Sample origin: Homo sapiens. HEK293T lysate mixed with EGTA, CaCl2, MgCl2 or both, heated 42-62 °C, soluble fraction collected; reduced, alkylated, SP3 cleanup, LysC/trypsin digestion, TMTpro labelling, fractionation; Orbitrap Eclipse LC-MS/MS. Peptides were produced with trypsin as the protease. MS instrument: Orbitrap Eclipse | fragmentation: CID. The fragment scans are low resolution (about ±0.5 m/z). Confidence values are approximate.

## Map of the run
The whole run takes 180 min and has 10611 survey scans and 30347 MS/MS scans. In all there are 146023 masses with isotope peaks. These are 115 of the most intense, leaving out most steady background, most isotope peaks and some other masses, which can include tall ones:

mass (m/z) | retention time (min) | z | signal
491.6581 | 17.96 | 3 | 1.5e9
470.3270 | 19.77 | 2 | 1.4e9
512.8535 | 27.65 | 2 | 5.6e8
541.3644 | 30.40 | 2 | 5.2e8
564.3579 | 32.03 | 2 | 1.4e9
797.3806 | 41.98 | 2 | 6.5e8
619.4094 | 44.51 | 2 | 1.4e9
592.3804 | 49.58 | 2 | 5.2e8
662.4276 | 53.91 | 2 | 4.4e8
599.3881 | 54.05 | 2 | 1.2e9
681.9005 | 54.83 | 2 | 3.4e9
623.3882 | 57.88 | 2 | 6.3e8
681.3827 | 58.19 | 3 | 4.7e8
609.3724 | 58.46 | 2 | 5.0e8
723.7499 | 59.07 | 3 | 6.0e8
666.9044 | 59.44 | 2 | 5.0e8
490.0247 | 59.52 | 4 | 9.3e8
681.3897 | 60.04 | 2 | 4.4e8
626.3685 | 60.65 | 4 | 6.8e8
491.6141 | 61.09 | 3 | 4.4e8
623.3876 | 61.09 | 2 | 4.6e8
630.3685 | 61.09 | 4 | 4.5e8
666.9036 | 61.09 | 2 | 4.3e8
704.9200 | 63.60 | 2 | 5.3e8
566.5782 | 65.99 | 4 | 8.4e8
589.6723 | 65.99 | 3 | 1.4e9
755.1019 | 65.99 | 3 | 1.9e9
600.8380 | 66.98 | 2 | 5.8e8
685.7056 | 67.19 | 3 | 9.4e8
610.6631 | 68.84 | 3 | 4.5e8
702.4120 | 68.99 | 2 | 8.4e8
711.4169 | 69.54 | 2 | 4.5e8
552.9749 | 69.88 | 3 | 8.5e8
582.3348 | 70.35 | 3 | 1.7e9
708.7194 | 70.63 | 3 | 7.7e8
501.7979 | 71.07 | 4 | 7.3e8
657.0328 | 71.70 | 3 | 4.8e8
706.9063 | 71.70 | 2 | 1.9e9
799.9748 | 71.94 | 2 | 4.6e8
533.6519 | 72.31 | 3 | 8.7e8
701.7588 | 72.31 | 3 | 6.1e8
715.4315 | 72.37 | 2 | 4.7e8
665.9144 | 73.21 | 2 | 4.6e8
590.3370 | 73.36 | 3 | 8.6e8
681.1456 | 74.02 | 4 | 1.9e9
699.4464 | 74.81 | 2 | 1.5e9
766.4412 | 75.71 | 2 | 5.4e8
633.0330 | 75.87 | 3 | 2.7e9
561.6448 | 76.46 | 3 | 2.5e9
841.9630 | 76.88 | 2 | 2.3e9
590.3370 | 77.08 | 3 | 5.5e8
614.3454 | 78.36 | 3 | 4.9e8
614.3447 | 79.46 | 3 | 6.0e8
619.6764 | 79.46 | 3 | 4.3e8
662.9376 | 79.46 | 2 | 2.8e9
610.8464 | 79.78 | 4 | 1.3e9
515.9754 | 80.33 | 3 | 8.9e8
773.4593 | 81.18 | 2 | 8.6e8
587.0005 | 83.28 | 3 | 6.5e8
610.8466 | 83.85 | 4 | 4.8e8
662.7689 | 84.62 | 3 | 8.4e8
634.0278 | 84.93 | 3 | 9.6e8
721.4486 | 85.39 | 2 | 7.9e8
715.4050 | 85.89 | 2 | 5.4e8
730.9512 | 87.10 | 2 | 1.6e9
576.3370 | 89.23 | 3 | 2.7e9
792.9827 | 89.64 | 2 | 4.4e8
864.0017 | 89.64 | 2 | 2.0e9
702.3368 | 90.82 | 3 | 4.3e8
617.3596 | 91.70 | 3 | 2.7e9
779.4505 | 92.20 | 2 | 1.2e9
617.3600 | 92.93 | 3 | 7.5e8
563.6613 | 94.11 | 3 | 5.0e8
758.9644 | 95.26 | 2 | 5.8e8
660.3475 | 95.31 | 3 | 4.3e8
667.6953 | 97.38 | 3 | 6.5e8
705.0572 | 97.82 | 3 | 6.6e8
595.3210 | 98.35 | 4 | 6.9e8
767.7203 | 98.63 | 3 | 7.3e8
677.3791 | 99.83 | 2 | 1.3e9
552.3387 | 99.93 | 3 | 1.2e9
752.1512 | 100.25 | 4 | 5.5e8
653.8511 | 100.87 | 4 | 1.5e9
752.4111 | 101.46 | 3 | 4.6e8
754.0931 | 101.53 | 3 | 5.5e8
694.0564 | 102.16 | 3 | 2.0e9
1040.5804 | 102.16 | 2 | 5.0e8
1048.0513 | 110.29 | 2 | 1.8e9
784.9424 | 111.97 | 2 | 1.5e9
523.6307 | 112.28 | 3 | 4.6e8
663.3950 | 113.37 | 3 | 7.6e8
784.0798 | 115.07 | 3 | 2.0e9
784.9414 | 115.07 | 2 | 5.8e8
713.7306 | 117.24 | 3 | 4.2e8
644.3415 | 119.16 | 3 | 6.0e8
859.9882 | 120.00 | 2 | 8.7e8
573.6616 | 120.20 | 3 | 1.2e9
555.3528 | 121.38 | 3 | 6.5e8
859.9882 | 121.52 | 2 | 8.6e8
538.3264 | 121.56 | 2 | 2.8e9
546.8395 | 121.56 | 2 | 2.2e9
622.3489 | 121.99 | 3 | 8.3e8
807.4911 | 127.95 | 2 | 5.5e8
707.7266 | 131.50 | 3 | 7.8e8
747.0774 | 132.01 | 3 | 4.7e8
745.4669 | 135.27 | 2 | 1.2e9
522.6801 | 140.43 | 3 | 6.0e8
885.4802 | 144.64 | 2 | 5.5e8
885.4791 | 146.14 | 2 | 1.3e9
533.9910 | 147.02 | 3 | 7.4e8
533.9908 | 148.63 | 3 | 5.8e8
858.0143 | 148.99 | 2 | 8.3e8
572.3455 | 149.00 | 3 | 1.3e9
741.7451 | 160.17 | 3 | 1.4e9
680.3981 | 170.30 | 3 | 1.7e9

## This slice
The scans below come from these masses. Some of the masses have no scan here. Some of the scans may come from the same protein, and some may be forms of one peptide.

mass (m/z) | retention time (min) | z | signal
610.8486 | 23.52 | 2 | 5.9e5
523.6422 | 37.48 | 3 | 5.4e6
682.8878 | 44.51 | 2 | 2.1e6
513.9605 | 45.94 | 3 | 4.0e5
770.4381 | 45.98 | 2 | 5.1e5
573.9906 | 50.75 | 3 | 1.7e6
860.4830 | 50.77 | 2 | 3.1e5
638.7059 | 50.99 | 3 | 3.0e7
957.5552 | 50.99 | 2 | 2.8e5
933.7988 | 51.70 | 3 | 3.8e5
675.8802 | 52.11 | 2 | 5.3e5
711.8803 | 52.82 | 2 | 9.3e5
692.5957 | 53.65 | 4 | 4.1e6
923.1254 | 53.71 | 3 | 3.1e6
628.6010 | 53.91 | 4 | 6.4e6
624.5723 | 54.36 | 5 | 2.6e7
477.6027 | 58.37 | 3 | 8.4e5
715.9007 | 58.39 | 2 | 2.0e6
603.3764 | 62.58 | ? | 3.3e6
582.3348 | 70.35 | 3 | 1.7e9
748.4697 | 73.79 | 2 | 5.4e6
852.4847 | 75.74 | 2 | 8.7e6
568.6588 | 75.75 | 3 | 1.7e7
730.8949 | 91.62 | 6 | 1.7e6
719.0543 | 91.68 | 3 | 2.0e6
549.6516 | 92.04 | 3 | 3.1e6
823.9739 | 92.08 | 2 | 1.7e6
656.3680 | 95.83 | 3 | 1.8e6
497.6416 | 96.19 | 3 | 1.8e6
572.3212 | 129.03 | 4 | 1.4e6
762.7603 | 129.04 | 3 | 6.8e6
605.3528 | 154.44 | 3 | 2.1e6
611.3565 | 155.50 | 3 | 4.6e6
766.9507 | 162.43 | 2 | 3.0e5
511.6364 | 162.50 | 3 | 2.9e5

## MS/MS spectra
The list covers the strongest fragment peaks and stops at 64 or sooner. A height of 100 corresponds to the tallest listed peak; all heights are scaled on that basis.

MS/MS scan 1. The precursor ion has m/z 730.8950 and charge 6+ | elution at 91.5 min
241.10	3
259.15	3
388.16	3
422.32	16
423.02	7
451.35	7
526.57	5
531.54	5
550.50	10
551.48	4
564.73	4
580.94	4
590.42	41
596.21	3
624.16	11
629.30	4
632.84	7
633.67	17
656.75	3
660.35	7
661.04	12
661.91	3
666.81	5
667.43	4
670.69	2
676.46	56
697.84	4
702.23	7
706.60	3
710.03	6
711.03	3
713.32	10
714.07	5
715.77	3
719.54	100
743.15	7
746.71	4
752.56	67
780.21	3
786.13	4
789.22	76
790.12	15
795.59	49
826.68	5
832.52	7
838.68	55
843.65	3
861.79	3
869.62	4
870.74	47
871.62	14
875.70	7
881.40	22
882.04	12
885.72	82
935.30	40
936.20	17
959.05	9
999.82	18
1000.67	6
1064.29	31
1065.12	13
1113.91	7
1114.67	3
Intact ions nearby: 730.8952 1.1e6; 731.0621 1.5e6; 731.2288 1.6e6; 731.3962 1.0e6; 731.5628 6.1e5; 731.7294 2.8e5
What each peak is:
422.32 → y5²⁺
451.35 → y1
550.50 → y2
551.48 → y2 iso1
752.56 → y15³⁺
789.22 → b11²⁺
795.59 → y16³⁺
843.65 → y5
870.74 → b12²⁺
881.40 → y18³⁺
935.30 → b13²⁺
999.82 → b14²⁺
1064.29 → b15²⁺ or y22³⁺
Putative peptide: [TMTpro]-VTEGTIREEQEYEEEVEEEPRPAAK[TMTpro]PPVVK[TMTpro]
Estimated confidence: 99%
Source protein: a variant or close relative of Band 4.1-like protein 2 (EPB41L2, O43491)

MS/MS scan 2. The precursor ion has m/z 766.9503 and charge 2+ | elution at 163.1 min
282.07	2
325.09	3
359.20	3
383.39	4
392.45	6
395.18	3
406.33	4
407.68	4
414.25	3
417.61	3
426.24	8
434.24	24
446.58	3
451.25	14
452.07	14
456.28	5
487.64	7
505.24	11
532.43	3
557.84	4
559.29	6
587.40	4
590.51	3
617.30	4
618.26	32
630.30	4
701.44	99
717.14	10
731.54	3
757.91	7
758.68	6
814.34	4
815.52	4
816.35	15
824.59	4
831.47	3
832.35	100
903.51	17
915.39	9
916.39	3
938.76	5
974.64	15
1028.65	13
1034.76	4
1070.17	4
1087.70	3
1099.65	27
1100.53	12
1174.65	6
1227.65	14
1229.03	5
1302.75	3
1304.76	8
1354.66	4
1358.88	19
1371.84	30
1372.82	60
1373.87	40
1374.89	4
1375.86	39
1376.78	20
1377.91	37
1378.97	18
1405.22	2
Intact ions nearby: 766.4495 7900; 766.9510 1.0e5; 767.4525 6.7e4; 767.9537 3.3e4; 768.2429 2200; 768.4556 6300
What each peak is:
359.20 → y3
406.33 → a1
434.24 → b1
505.24 → b2
559.29 → y5
590.51 → a3
618.26 → b3
630.30 → y6
701.44 → y7
717.14 → b4
757.91 → precursor-H2O²⁺
814.34 → b5-H2O
816.35 → y8
832.35 → b5
903.51 → b6
915.39 → y9
916.39 → y9 iso1
974.64 → b7
1028.65 → y10
1087.70 → b8
1099.65 → y11
1100.53 → y11 iso1
1174.65 → b9
1227.65 → b10-H2O
1358.88 → b11
Putative peptide: [TMTpro]-EAIVDAALSALR
Estimated confidence: 99%
Source protein: Protein disulfide-isomerase A6 (PDIA6, Q15084)

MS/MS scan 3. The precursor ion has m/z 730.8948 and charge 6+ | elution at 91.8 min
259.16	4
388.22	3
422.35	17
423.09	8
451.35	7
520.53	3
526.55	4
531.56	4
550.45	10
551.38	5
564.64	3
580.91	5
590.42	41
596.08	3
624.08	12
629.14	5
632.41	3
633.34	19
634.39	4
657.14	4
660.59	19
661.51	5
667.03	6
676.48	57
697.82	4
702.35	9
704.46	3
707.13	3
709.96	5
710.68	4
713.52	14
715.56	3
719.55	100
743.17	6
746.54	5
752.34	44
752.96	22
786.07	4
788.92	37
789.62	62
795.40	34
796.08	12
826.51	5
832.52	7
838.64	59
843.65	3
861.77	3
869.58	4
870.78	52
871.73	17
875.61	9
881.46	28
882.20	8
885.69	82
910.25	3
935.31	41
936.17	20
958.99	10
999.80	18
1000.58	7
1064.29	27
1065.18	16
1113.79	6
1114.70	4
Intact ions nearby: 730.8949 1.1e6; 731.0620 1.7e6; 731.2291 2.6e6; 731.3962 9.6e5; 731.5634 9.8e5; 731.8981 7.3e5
The same precursor as scan 1 and at about the same time. Shared peaks include that scan's b14²⁺, y1, y2, y5, y5²⁺, y15³⁺, y16³⁺ and y18³⁺.
What each peak is:
422.35 → y5²⁺
451.35 → y1
550.45 → y2
551.38 → y2 iso1
632.41 → y3-NH3
660.59 → b9²⁺
746.54 → y4
752.34 → y15³⁺
788.92 → b11²⁺
795.40 → y16³⁺
826.51 → y5-NH3
838.64 → y17³⁺
843.65 → y5
870.78 → b12²⁺
881.46 → y18³⁺
935.31 → b13²⁺
999.80 → b14²⁺
1064.29 → b15²⁺ or y22³⁺
1113.79 → b16²⁺
Putative peptide: [TMTpro]-VTEGTIREEQEYEEEVEEEPRPAAK[TMTpro]PPVVK[TMTpro]
Estimated confidence: 99%
Source protein: a variant or close relative of Band 4.1-like protein 2 (EPB41L2, O43491)

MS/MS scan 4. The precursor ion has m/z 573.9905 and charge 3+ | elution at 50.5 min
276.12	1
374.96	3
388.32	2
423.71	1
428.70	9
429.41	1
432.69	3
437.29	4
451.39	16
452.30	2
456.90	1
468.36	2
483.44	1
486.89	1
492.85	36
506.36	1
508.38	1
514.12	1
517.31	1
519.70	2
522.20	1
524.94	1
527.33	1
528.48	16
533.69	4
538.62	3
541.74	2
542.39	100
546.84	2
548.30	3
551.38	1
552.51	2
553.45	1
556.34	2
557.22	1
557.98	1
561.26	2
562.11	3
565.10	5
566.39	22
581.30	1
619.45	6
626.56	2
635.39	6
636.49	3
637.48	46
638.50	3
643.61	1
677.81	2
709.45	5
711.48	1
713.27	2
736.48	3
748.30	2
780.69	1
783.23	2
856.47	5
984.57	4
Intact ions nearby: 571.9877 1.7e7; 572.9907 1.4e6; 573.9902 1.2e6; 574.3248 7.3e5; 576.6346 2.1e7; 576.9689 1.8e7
What each peak is:
428.70 → b5²⁺
451.39 → y1
452.30 → y1 iso1
468.36 → b1
492.85 → b6²⁺
548.30 → y2-H2O
566.39 → y2
619.45 → y3-H2O
635.39 → b9²⁺
637.48 → y3
709.45 → b4
736.48 → y4
856.47 → b5
984.57 → b6
Putative peptide: [TMTpro]-YLGAM[Oxidation]QVADK[TMTpro]
Estimated confidence: 99%
Source protein: Beta-catenin-like protein 1 (CTNNBL1, Q8WYA6)

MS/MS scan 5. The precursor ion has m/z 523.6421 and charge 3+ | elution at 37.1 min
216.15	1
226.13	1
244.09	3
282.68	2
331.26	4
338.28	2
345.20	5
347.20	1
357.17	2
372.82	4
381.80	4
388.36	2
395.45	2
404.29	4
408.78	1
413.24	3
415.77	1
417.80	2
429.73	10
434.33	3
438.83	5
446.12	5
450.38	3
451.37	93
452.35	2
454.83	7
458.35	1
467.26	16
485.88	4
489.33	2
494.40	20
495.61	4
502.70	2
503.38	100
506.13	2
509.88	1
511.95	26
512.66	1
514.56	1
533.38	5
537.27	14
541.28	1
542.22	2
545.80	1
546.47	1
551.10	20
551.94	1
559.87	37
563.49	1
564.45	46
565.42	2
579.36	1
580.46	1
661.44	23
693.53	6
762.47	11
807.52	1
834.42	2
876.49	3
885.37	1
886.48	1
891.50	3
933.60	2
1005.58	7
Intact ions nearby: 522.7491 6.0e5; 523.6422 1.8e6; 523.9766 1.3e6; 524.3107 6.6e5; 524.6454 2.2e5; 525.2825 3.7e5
What each peak is:
372.82 → b4-H2O²⁺
381.80 → b4²⁺
404.29 → y4²⁺
429.73 → b5-H2O²⁺
438.83 → b5²⁺
451.37 → y1
452.35 → y1 iso1
454.83 → y5²⁺
494.40 → b6-H2O²⁺
503.38 → b6²⁺
533.38 → b2
551.10 → b7-H2O²⁺
559.87 → b7²⁺
564.45 → y2
565.42 → y2 iso1
661.44 → b3
693.53 → y3
762.47 → b4
807.52 → y4
876.49 → b5
1005.58 → b6
Putative peptide: [TMTpro]-EVQTNELK[TMTpro]
Estimated confidence: 99%
Source protein: Band 4.1-like protein 2 (EPB41L2, O43491)

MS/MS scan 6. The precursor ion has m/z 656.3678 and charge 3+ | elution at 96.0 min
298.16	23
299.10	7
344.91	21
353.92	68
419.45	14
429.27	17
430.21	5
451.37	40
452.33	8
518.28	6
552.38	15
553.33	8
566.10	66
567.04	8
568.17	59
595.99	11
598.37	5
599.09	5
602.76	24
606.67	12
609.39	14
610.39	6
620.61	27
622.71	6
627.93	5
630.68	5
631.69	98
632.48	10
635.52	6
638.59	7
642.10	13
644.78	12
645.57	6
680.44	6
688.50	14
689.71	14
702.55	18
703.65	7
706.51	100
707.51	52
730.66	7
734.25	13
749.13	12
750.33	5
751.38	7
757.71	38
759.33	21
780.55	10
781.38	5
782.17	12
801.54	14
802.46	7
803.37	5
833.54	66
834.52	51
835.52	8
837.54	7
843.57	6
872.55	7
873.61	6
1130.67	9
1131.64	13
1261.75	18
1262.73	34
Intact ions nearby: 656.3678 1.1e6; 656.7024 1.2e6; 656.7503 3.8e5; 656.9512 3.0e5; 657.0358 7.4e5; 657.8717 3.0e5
What each peak is:
353.92 → y4²⁺
419.45 → y5²⁺
451.37 → y1
452.33 → y1 iso1
552.38 → y2
566.10 → b8²⁺
568.17 → y8²⁺
609.39 → y3
610.39 → y3 iso1
631.69 → b9²⁺
688.50 → y4-H2O
706.51 → y4
707.51 → y4 iso1
759.33 → b12²⁺
833.54 → b5
837.54 → y5
1130.67 → b8
1261.75 → b9
Putative peptide: [TMTpro]-VWSGVPAEMPGTK[TMTpro]
Estimated confidence: 99%
Source protein: Protein FAN (NSMAF, Q92636)

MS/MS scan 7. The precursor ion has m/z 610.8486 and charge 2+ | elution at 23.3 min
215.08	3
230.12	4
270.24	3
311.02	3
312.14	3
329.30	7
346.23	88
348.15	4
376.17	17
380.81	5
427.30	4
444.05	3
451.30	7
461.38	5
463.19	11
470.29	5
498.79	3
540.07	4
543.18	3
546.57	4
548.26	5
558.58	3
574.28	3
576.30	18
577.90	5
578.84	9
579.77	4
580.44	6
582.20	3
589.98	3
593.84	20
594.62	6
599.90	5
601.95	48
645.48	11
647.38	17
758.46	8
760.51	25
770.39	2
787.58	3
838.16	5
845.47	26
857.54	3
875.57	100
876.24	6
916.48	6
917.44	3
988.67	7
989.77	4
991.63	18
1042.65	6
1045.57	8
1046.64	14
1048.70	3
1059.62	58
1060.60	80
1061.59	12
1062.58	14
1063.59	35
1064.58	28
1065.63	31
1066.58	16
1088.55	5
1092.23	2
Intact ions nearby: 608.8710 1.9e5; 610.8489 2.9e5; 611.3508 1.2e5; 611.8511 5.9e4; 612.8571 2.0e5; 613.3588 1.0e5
What each peak is:
215.08 → y2-NH3
346.23 → y3
376.17 → b1
463.19 → b2
574.28 → y5
576.30 → b3
601.95 → precursor-H2O²⁺
645.48 → y6
647.38 → b4
758.46 → y7
760.51 → b5
845.47 → y8
857.54 → b6-H2O
875.57 → b6
1046.64 → b8
Putative peptide: [TMTpro]-ASIAIDNGR
Estimated confidence: 99%
Source protein: Zinc finger CCHC-type and RNA-binding motif-containing protein 1 (ZCRB1, Q8TBF4)

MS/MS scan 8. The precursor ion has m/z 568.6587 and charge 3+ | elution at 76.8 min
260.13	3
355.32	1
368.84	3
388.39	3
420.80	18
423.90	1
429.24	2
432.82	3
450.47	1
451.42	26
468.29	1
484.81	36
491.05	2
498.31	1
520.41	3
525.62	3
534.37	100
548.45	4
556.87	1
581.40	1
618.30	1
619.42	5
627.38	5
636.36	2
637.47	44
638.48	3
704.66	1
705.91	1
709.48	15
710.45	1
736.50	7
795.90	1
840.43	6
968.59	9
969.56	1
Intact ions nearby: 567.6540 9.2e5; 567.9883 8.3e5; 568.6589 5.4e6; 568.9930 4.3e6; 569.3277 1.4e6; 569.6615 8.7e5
Compared with scan 4, the neutral mass is about 16.00 Da lighter. The peaks in common include scan 4's b1, b4, y1, y3 and y4. Shifted by that mass, divided by the ion's charge: that scan's b5 to 840.43, b5²⁺ to 420.80, b6 to 968.59, b6²⁺ to 484.81, b9²⁺ to 627.38.
What each peak is:
368.84 → y4²⁺
420.80 → b5²⁺
432.82 → y5²⁺
451.42 → y1
468.29 → b1
484.81 → b6²⁺
548.45 → y2-H2O
581.40 → b2
627.38 → b9²⁺
637.47 → y3
638.48 → b3
709.48 → b4
710.45 → b4 iso1
736.50 → y4
840.43 → b5
968.59 → b6
969.56 → b6 iso1
Putative peptide: [TMTpro]-YLGAMQVADK[TMTpro]
Estimated confidence: 99%
Source protein: Beta-catenin-like protein 1 (CTNNBL1, Q8WYA6)

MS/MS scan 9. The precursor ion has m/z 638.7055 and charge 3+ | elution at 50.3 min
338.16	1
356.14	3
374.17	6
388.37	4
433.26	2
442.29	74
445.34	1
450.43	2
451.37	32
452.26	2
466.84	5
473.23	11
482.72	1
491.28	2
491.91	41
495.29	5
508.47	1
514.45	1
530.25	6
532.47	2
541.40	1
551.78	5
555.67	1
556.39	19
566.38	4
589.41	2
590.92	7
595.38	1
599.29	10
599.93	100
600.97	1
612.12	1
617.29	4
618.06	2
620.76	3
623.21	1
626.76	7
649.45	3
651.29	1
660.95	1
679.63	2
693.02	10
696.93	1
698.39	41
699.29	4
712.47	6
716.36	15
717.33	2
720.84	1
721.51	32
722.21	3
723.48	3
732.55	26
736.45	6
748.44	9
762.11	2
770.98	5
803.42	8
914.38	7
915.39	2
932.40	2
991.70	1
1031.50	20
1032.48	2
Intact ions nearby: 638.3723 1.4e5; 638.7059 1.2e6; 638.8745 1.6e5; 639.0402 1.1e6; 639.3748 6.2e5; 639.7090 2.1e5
What each peak is:
356.14 → b3-H2O
374.17 → b3
442.29 → y2²⁺
451.37 → y1
452.26 → y1 iso1
466.84 → b9²⁺
473.23 → b4
491.91 → y3²⁺
530.25 → b5
556.39 → y4²⁺
599.29 → b6-H2O
599.93 → y5²⁺
617.29 → b6
649.45 → y6²⁺
693.02 → y7²⁺
698.39 → b7-H2O
699.29 → b7-H2O iso1
712.47 → y8-H2O²⁺
716.36 → b7
717.33 → b7 iso1
721.51 → y8²⁺
732.55 → b11²⁺
770.98 → y9²⁺
803.42 → b8
914.38 → b9-H2O
915.39 → b9-H2O iso1
932.40 → b9
1031.50 → b10
1032.48 → b10 iso1
Putative peptide: [Acetyl]-TTEVGSVSEVK[TMTpro]K[TMTpro]
Estimated confidence: 99%
Source protein: Band 4.1-like protein 2 (EPB41L2, O43491)

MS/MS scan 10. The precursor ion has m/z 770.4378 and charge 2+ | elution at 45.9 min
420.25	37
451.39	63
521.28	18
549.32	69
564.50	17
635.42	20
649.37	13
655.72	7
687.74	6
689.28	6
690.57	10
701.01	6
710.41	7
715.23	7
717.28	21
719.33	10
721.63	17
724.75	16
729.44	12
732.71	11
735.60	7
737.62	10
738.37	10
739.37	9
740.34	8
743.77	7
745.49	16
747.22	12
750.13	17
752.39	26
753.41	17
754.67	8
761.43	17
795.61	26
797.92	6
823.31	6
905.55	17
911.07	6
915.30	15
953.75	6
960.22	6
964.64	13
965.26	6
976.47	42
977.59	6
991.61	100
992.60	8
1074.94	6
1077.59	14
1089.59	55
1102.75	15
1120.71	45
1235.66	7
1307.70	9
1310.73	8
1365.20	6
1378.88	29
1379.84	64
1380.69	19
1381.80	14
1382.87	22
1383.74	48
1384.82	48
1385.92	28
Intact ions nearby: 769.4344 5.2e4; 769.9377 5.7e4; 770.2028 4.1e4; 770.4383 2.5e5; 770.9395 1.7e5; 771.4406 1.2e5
What each peak is:
420.25 → b1
451.39 → y1
521.28 → a2
549.32 → b2
564.50 → y2
635.42 → y3
745.49 → b4
761.43 → precursor-H2O²⁺
795.61 → y4
905.55 → b5
976.47 → b6
977.59 → b6 iso1
991.61 → y6
992.60 → y6 iso1
1089.59 → b7
1102.75 → y7-H2O
1120.71 → y7
Putative peptide: [TMTpro]-DEPVC[Carbamidomethyl]AIK[TMTpro]
Estimated confidence: 99%
Source protein: Microtubule-associated protein 9 (MAP9, Q49MG5)

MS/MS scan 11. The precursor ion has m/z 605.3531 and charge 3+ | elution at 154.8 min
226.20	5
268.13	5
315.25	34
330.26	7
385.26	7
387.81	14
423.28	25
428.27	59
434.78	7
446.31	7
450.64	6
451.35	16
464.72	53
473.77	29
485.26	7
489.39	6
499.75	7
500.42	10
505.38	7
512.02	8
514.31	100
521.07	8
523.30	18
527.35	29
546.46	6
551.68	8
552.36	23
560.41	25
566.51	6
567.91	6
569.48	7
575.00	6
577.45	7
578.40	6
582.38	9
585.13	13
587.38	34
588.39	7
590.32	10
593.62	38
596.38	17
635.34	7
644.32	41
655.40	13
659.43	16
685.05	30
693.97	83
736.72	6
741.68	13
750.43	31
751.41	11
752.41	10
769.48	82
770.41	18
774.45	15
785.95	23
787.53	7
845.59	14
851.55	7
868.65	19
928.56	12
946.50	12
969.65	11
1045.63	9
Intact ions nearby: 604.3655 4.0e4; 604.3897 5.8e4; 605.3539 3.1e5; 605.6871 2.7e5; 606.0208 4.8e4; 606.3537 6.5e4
What each peak is:
226.20 → y2-H2O
315.25 → y3
385.26 → y7²⁺
387.81 → b5²⁺
423.28 → b6²⁺
428.27 → y4
434.78 → y8²⁺
464.72 → b7-H2O²⁺
473.77 → b7²⁺
485.26 → y9²⁺
489.39 → b2
514.31 → b8-H2O²⁺
521.07 → y10²⁺
523.30 → b8²⁺
527.35 → y5
560.41 → b3
569.48 → y11-H2O²⁺
644.32 → b10²⁺
655.40 → y6
659.43 → b4
685.05 → b11-H2O²⁺
693.97 → b11²⁺
741.68 → b12-H2O²⁺
750.43 → b12²⁺
769.48 → y7
770.41 → y7 iso1
774.45 → b5
785.95 → b13²⁺
845.59 → b6
851.55 → y8-NH3
868.65 → y8
928.56 → b7-H2O
946.50 → b7
969.65 → y9
1045.63 → b8
Putative peptide: [TMTpro]-LAAVDATVNQVLAS[Dehydrated]R
Estimated confidence: 90%
Source protein: Protein disulfide-isomerase A6 (PDIA6, Q15084)

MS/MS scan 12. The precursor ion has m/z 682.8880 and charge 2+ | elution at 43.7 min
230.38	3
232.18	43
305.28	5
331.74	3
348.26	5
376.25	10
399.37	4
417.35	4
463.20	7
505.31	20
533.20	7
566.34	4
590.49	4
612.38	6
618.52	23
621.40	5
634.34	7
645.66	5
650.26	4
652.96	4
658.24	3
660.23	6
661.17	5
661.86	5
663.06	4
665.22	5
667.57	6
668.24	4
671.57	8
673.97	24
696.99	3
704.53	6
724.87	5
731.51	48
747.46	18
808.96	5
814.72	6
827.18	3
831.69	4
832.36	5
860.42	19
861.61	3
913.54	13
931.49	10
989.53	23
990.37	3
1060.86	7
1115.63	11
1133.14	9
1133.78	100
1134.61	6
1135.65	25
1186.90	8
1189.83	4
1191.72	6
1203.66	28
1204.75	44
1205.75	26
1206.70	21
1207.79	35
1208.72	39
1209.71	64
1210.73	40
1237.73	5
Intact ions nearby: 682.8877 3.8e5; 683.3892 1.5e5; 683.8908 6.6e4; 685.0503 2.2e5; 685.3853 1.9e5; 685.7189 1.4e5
What each peak is:
232.18 → y2
348.26 → a1
376.25 → b1
505.31 → b2
533.20 → y5
590.49 → a3
618.52 → b3
634.34 → y6
673.97 → precursor-H2O²⁺
731.51 → b4
747.46 → y7
860.42 → y8
861.61 → y8 iso1
913.54 → b6-H2O
931.49 → b6
989.53 → y9
990.37 → y9 iso1
1115.63 → b8-H2O
1133.78 → b8
1134.61 → b8 iso1
Putative peptide: [TMTpro]-AEIITVSDGR
Estimated confidence: 99%
Source protein: Vacuolar protein-sorting-associated protein 25 (VPS25, Q9BRG1)

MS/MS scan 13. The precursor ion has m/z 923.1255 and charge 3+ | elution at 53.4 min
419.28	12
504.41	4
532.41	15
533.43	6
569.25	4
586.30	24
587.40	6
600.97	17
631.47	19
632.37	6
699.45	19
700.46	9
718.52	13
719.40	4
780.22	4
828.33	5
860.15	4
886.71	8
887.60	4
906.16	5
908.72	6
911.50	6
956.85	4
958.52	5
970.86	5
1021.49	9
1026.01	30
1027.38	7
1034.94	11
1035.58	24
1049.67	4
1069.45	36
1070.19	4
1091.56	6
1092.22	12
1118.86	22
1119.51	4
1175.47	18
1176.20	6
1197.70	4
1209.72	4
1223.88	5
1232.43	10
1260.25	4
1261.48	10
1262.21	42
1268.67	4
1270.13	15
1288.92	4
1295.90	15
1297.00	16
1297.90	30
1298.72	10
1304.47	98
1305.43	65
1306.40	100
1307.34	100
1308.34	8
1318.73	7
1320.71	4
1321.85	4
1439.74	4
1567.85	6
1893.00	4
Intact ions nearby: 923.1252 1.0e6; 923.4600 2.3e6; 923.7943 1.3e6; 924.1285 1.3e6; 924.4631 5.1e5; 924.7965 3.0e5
What each peak is:
419.28 → b1
504.41 → a2
532.41 → b2
533.43 → b2 iso1
569.25 → y6-NH3
586.30 → y6
587.40 → y6 iso1
600.97 → y11²⁺
631.47 → b3
632.37 → b3 iso1
699.45 → y7
718.52 → b4
719.40 → b4 iso1
780.22 → y14²⁺
860.15 → y15²⁺
886.71 → b6
887.60 → b6 iso1
906.16 → b13²⁺
1034.94 → b15²⁺
1049.67 → b7
1069.45 → y19²⁺
1091.56 → b16²⁺
1118.86 → y20²⁺
1175.47 → y21²⁺
1209.72 → b8
1261.48 → b20²⁺
1297.00 → b21²⁺
1439.74 → y13-H2O
1567.85 → b11
Putative peptide: [TMTpro]-NLVSPAYC[Carbamidomethyl]TQESREEIPGGEAR
Estimated confidence: 99%
Source protein: Gamma-taxilin (TXLNG, Q9NUQ3)

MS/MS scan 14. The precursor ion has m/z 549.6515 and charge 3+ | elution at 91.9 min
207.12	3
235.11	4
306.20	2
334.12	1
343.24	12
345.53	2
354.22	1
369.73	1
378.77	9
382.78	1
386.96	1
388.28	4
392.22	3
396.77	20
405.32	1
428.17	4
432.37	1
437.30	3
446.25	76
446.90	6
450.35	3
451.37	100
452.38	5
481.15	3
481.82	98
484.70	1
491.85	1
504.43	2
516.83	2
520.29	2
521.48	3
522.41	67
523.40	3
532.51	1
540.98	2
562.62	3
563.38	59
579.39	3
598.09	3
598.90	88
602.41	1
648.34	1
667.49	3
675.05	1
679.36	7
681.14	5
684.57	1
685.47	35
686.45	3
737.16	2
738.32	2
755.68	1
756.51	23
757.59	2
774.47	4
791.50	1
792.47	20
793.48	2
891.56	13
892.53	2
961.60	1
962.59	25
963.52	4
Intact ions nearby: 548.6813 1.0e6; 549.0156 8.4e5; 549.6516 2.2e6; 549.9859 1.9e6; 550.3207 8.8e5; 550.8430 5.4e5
What each peak is:
343.24 → y3²⁺
378.77 → y4²⁺
396.77 → b4²⁺
437.30 → b5-H2O²⁺
446.25 → b5²⁺
451.37 → y1
452.38 → y1 iso1
481.82 → b6²⁺
504.43 → y2-H2O
522.41 → y2
523.40 → y2 iso1
563.38 → b7²⁺
598.90 → b8²⁺
667.49 → y3-H2O
679.36 → b3
685.47 → y3
686.45 → y3 iso1
756.51 → y4
757.59 → y4 iso1
774.47 → b4-H2O
792.47 → b4
793.48 → b4 iso1
891.56 → b5
892.53 → b5 iso1
962.59 → b6
963.52 → b6 iso1
Putative peptide: [TMTpro]-MENLVAYAK[TMTpro]
Estimated confidence: 99%
Source protein: CREB-binding protein (CREBBP, Q92793)

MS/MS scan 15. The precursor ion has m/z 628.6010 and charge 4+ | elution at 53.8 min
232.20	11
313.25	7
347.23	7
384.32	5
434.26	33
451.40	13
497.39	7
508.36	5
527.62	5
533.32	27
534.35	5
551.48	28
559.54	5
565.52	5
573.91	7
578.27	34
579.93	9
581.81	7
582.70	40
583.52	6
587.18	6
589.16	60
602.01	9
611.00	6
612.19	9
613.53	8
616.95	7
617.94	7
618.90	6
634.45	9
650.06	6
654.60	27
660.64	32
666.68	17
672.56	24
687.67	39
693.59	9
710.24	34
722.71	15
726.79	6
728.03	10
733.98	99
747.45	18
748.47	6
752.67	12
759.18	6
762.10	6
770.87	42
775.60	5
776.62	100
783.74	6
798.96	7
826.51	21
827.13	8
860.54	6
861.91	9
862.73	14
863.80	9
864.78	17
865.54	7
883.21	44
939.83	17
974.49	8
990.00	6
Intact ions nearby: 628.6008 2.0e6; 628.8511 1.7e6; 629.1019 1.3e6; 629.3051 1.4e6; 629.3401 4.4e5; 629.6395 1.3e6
Relative to scan 12, this peptide measures about 1146.61 Da heavier. The peaks in common include that scan's y2, y5, y6, y7 and y8.
What each peak is:
232.20 → y2
313.25 → b3
347.23 → y3
384.32 → b4
434.26 → y4
497.39 → b5
533.32 → y5
534.35 → y5 iso1
551.48 → b12³⁺
589.16 → b13³⁺
634.45 → y6
660.64 → b15³⁺
672.56 → y15³⁺
693.59 → b16³⁺
710.24 → y16³⁺
722.71 → b17³⁺
733.98 → y17³⁺
747.45 → y7
748.47 → y7 iso1
762.10 → b11²⁺
776.62 → y18³⁺
826.51 → b12²⁺
860.54 → y8
883.21 → b13²⁺
939.83 → b14²⁺
Putative peptide: ALQALQQEHK[TMTpro]AEIITVSDGR
Estimated confidence: 99%
Source protein: Vacuolar protein-sorting-associated protein 25 (VPS25, Q9BRG1)

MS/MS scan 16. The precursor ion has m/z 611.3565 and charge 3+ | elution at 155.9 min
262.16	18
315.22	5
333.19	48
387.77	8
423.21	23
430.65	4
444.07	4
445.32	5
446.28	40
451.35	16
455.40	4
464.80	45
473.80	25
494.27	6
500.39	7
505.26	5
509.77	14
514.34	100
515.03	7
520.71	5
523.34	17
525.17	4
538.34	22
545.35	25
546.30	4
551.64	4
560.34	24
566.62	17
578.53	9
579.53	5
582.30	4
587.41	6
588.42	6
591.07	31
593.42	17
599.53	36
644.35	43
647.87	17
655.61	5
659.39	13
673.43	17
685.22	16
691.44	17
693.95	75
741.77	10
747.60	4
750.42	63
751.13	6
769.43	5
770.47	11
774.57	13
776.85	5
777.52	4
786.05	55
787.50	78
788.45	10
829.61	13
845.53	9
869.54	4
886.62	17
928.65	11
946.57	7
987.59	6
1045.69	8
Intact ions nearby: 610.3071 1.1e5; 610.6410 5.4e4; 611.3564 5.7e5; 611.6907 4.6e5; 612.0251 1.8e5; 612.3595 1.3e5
Compared with scan 11, this peptide measures about 18.01 Da heavier. Shared peaks include that scan's b7, b7²⁺, b8, b8²⁺, b10²⁺, b11²⁺, b12²⁺ and b13²⁺. Shifted by that mass: that scan's y3 to 333.19, y4 to 446.28, y5 to 545.35, y6 to 673.43, y7 to 787.50.
What each peak is:
262.16 → y2
315.22 → y3-H2O
333.19 → y3
446.28 → y4
464.80 → b7-H2O²⁺
473.80 → b7²⁺
494.27 → y9²⁺
514.34 → b8-H2O²⁺
523.34 → b8²⁺
545.35 → y5
546.30 → y5 iso1
560.34 → b3
578.53 → y11-H2O²⁺
587.41 → y11²⁺
644.35 → b10²⁺
659.39 → b4
673.43 → y6
693.95 → b11²⁺
750.42 → b12²⁺
769.43 → y7-H2O
770.47 → y7-NH3
774.57 → b5
786.05 → b13²⁺
787.50 → y7
788.45 → y7 iso1
829.61 → b14²⁺
845.53 → b6
886.62 → y8
946.57 → b7
987.59 → y9
1045.69 → b8
Putative peptide: [TMTpro]-LAAVDATVNQVLASR
Estimated confidence: 99%
Source protein: Protein disulfide-isomerase A6 (PDIA6, Q15084)

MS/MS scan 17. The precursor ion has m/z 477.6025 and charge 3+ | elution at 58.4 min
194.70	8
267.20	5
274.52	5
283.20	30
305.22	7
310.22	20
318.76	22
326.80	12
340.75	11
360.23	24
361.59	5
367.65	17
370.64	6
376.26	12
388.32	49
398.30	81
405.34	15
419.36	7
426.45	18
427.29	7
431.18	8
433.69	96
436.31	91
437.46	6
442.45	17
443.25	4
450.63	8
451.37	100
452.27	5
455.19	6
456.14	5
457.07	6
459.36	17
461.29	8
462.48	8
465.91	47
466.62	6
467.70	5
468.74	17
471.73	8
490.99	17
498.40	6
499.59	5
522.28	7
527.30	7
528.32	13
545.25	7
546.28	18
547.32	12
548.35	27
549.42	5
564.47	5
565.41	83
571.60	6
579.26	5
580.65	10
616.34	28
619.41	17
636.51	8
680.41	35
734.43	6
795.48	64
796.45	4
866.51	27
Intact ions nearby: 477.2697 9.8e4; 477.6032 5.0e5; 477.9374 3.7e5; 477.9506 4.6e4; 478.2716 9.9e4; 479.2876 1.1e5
What each peak is:
283.20 → y2²⁺
318.76 → y3²⁺
340.75 → b3²⁺
376.26 → y4²⁺
398.30 → b4²⁺
433.69 → b5²⁺
436.31 → b1
437.46 → b1 iso1
451.37 → y1
452.27 → y1 iso1
471.73 → precursor-H2O³⁺
490.99 → b6²⁺
498.40 → y6²⁺
548.35 → y2-NH3
549.42 → y2-NH3 iso1
565.41 → y2
619.41 → y3-NH3
636.51 → y3
680.41 → b3
734.43 → y4-NH3
795.48 → b4
796.45 → b4 iso1
866.51 → b5
Putative peptide: [TMTpro]-MPFDANK[TMTpro]
Estimated confidence: 98%
Source protein: Beta-catenin-like protein 1 (CTNNBL1, Q8WYA6)

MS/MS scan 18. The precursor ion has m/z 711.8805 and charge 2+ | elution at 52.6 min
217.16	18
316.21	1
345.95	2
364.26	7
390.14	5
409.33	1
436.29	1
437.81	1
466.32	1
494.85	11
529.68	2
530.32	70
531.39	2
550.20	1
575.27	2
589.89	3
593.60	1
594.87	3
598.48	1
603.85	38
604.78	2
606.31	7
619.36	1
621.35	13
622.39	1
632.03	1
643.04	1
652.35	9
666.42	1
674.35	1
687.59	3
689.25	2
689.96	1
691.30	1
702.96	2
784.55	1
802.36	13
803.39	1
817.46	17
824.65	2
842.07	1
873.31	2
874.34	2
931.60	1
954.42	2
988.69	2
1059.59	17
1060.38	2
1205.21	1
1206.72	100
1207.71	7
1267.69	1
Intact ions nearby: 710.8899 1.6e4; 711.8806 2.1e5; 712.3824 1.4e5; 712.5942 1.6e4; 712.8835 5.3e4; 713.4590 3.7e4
What each peak is:
217.16 → y2
364.26 → y3
606.31 → y7
621.35 → b4
622.39 → b4 iso1
802.36 → y9
803.39 → y9 iso1
817.46 → b6
1059.59 → b10
1206.72 → b11
1207.71 → b11 iso1
Putative peptide: [TMTpro]-GSTAPVGGGAFPT
Estimated confidence: 99%
Source protein: Protein disulfide-isomerase A6 (PDIA6, Q15084)

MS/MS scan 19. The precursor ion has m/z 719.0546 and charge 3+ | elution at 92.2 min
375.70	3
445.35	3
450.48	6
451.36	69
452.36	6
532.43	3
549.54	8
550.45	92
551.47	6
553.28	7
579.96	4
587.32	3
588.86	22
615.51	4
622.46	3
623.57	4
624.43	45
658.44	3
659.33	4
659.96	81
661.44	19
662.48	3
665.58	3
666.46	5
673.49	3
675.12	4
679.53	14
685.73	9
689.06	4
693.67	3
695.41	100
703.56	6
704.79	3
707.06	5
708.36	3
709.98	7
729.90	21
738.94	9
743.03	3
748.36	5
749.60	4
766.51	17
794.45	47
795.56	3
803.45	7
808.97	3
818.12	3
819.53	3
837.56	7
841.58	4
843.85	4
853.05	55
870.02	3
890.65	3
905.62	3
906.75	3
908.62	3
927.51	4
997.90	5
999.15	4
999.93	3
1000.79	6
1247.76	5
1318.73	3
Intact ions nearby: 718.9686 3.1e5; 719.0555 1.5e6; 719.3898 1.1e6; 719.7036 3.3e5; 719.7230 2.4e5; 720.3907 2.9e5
What each peak is:
451.36 → y1
452.36 → y1 iso1
550.45 → y2
551.47 → y2 iso1
588.86 → b7²⁺
624.43 → b8²⁺
659.96 → b9²⁺
661.44 → b3
679.53 → y3
695.41 → b10²⁺
729.90 → b11-H2O²⁺
738.94 → b11²⁺ or y11-H2O²⁺
766.51 → y4
794.45 → b12-H2O²⁺
819.53 → y5-H2O
837.56 → y5
853.05 → b13²⁺
890.65 → y6-H2O
908.62 → y6
1247.76 → b8
1318.73 → b9
Putative peptide: [TMTpro]-NLEPEW[Dioxidation]AAAASEVK[TMTpro]
Estimated confidence: 85%
Could also be: something else, 15%
Source protein: Protein disulfide-isomerase A6 (PDIA6, Q15084)

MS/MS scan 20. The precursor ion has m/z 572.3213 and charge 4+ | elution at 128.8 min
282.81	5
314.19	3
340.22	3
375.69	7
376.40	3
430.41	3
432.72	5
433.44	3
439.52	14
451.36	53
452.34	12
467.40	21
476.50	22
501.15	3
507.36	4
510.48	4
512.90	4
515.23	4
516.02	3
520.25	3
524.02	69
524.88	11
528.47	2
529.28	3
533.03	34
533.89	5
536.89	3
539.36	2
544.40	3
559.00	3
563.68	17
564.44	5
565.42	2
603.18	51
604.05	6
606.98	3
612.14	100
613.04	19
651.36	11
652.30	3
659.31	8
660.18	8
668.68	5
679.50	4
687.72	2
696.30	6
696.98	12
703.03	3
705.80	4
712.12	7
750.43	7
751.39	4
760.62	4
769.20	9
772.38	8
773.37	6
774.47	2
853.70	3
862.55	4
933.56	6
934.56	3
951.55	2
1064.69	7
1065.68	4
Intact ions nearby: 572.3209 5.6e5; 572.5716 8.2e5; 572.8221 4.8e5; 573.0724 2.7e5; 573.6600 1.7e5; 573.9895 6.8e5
What each peak is:
439.52 → y5²⁺
451.36 → y1
452.34 → y1 iso1
476.50 → b6²⁺
520.25 → b2
524.02 → b7-H2O²⁺
533.03 → b7²⁺
563.68 → y7²⁺
612.14 → y8²⁺
651.36 → b3
652.30 → b3 iso1
679.50 → y3
712.12 → y10²⁺
750.43 → b4
751.39 → b4 iso1
769.20 → y11²⁺
951.55 → b6
1064.69 → b7
1065.68 → b7 iso1
Putative peptide: [TMTpro]-QSMVNSLPTFPTDIK[TMTpro]
Estimated confidence: 99%
Source protein: CREB-binding protein (CREBBP, Q92793)

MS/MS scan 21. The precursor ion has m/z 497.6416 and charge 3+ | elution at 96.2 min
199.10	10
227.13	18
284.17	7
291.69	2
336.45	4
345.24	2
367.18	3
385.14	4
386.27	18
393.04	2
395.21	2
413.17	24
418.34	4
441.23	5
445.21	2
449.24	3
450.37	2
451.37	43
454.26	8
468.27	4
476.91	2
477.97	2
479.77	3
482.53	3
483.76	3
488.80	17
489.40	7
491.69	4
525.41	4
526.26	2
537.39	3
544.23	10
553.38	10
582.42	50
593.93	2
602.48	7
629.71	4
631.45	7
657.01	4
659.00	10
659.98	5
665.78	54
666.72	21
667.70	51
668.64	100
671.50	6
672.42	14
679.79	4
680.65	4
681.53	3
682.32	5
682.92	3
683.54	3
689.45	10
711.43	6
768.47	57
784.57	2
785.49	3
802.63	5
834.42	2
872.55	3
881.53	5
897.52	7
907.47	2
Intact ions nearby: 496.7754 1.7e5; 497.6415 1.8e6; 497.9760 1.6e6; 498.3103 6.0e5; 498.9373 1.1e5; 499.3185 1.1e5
What each peak is:
386.27 → y4
418.34 → b1
489.40 → b2
537.39 → y10²⁺
553.38 → b7²⁺
602.48 → b3
659.00 → b10²⁺
671.50 → b4-H2O
672.42 → y6-NH3
689.45 → y6 or b4
802.63 → b5
Putative peptide: [TMTpro]-LALSLFRPGGR
Estimated confidence: 90%
Source protein: Splicing factor, arginine/serine-rich 19 (SCAF1, Q9H7N4)

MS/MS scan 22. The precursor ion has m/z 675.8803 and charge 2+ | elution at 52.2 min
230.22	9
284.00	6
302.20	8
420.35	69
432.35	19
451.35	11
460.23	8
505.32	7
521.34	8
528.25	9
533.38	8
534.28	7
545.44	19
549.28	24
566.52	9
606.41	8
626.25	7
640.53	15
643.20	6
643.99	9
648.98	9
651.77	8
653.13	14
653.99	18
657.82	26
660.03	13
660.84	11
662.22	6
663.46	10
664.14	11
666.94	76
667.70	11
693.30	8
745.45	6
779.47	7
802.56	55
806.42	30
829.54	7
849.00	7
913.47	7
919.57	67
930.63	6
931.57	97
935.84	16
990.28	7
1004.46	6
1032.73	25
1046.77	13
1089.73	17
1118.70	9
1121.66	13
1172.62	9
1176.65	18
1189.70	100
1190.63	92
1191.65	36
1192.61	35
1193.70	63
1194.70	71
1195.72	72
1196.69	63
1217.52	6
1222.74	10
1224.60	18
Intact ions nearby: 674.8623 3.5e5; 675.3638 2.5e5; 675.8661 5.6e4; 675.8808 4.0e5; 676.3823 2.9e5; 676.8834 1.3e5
What each peak is:
302.20 → y3-NH3
420.35 → b1
432.35 → y4
521.34 → a2
545.44 → y5
549.28 → b2
606.41 → b3
640.53 → y6-H2O
666.94 → precursor-H2O²⁺
693.30 → b4
745.45 → y7
802.56 → y8
806.42 → b5
913.47 → y9-H2O
919.57 → b6
931.57 → y9
1032.73 → b7
1089.73 → b8
1176.65 → b9
Putative peptide: [TMTpro]-DEGSLLLGSR
Estimated confidence: 99%
Source protein: Leucine-rich repeat-containing protein 41 (LRRC41, Q15345)

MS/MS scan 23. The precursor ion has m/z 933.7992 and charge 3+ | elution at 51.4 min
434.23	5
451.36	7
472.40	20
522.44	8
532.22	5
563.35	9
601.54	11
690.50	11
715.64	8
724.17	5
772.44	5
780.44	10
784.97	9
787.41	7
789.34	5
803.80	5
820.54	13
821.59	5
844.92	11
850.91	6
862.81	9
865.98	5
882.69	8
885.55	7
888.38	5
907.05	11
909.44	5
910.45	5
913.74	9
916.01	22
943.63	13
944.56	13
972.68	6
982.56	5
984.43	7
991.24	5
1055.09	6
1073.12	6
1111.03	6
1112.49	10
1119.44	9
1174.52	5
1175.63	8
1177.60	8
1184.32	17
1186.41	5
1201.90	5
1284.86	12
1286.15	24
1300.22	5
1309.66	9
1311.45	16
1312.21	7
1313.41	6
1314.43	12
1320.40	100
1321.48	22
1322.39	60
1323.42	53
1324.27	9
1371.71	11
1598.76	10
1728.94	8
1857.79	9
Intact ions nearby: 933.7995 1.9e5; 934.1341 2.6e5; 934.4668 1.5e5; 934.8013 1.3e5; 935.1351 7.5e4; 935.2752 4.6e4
What each peak is:
434.23 → b1
451.36 → y1
472.40 → y6²⁺
522.44 → y2
563.35 → b2
601.54 → y8²⁺
690.50 → y4
715.64 → y10²⁺
820.54 → b4
821.59 → b4 iso1
844.92 → y12²⁺
943.63 → y6
1055.09 → y15²⁺
1112.49 → b6
1119.44 → y16²⁺
1201.90 → y8
1598.76 → b10
Putative peptide: [TMTpro]-EEQEYEEEVEEEPRPAAK[TMTpro]
Estimated confidence: 99%
Source protein: Band 4.1-like protein 2 (EPB41L2, O43491)

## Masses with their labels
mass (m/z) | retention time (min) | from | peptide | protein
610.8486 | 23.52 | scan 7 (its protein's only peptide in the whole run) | [TMTpro]-ASIAIDNGR | ZCRB1 (rests on one peptide)
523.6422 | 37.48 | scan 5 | [TMTpro]-EVQTNELK[TMTpro] | EPB41L2
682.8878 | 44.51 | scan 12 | [TMTpro]-AEIITVSDGR | VPS25
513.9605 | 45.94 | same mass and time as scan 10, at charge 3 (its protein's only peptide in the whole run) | [TMTpro]-DEPVC[Carbamidomethyl]AIK[TMTpro] | MAP9 (rests on one peptide)
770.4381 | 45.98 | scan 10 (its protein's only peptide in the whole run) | [TMTpro]-DEPVC[Carbamidomethyl]AIK[TMTpro] | MAP9 (rests on one peptide)
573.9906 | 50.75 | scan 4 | [TMTpro]-YLGAM[Oxidation]QVADK[TMTpro] | CTNNBL1
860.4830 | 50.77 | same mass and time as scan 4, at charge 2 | [TMTpro]-YLGAM[Oxidation]QVADK[TMTpro] | CTNNBL1
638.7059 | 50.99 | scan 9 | [Acetyl]-TTEVGSVSEVK[TMTpro]K[TMTpro] | EPB41L2
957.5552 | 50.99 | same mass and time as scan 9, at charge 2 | [Acetyl]-TTEVGSVSEVK[TMTpro]K[TMTpro] | EPB41L2
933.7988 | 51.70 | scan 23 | [TMTpro]-EEQEYEEEVEEEPRPAAK[TMTpro] | EPB41L2
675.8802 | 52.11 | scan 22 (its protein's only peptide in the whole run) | [TMTpro]-DEGSLLLGSR | LRRC41 (rests on one peptide)
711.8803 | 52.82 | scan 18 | [TMTpro]-GSTAPVGGGAFPT | PDIA6
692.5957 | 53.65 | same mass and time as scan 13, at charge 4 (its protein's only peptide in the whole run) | [TMTpro]-NLVSPAYC[Carbamidomethyl]TQESREEIPGGEAR | TXLNG (rests on one peptide)
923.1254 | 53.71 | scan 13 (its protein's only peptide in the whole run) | [TMTpro]-NLVSPAYC[Carbamidomethyl]TQESREEIPGGEAR | TXLNG (rests on one peptide)
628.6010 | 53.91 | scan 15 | ALQALQQEHK[TMTpro]AEIITVSDGR | VPS25
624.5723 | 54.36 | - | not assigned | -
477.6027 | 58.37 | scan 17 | [TMTpro]-MPFDANK[TMTpro] | CTNNBL1
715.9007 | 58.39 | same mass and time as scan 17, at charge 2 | [TMTpro]-MPFDANK[TMTpro] | CTNNBL1
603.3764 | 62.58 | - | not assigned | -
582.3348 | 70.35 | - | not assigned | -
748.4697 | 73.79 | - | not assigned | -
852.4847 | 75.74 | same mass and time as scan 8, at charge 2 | [TMTpro]-YLGAMQVADK[TMTpro] | CTNNBL1
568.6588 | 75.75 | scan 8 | [TMTpro]-YLGAMQVADK[TMTpro] | CTNNBL1
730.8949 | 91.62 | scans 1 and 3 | [TMTpro]-VTEGTIREEQEYEEEVEEEPRPAAK[TMTpro]PPVVK[TMTpro] | a variant or close relative of EPB41L2
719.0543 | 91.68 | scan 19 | [TMTpro]-NLEPEW[Dioxidation]AAAASEVK[TMTpro] | PDIA6
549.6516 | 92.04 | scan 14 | [TMTpro]-MENLVAYAK[TMTpro] | CREBBP
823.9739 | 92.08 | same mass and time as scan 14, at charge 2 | [TMTpro]-MENLVAYAK[TMTpro] | CREBBP
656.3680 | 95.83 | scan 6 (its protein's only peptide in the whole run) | [TMTpro]-VWSGVPAEMPGTK[TMTpro] | NSMAF (rests on one peptide)
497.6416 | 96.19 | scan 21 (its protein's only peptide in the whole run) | [TMTpro]-LALSLFRPGGR | SCAF1 (rests on one peptide)
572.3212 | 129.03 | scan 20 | [TMTpro]-QSMVNSLPTFPTDIK[TMTpro] | CREBBP
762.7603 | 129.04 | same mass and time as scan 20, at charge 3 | [TMTpro]-QSMVNSLPTFPTDIK[TMTpro] | CREBBP
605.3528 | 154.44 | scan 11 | [TMTpro]-LAAVDATVNQVLAS[Dehydrated]R | PDIA6
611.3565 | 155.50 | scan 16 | [TMTpro]-LAAVDATVNQVLASR | PDIA6
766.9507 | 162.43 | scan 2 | [TMTpro]-EAIVDAALSALR | PDIA6
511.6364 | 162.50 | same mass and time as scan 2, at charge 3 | [TMTpro]-EAIVDAALSALR | PDIA6

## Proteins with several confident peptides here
- Scans 1, 3, 5, 9 and 23: 4 peptides of Band 4.1-like protein 2 (EPB41L2, O43491) or of its close relatives.
- Scans 2, 11, 16, 18 and 19: 4 peptides of Protein disulfide-isomerase A6 (PDIA6, Q15084). These scans cover residues 121-132, 195-208, 217-231 and 393-405 of its 440 residues.
- Scans 4, 8 and 17: 2 peptides of Beta-catenin-like protein 1 (CTNNBL1, Q8WYA6). These scans cover residues 253-259 and 448-457 of its 563 residues.
- Scans 12 and 15: 2 peptides of Vacuolar protein-sorting-associated protein 25 (VPS25, Q9BRG1). These scans cover residues 152-171 of its 176 residues.
- Scans 14 and 20: 2 peptides of CREB-binding protein (CREBBP, Q92793). These scans cover residues 301-315 and 626-634 of its 2442 residues.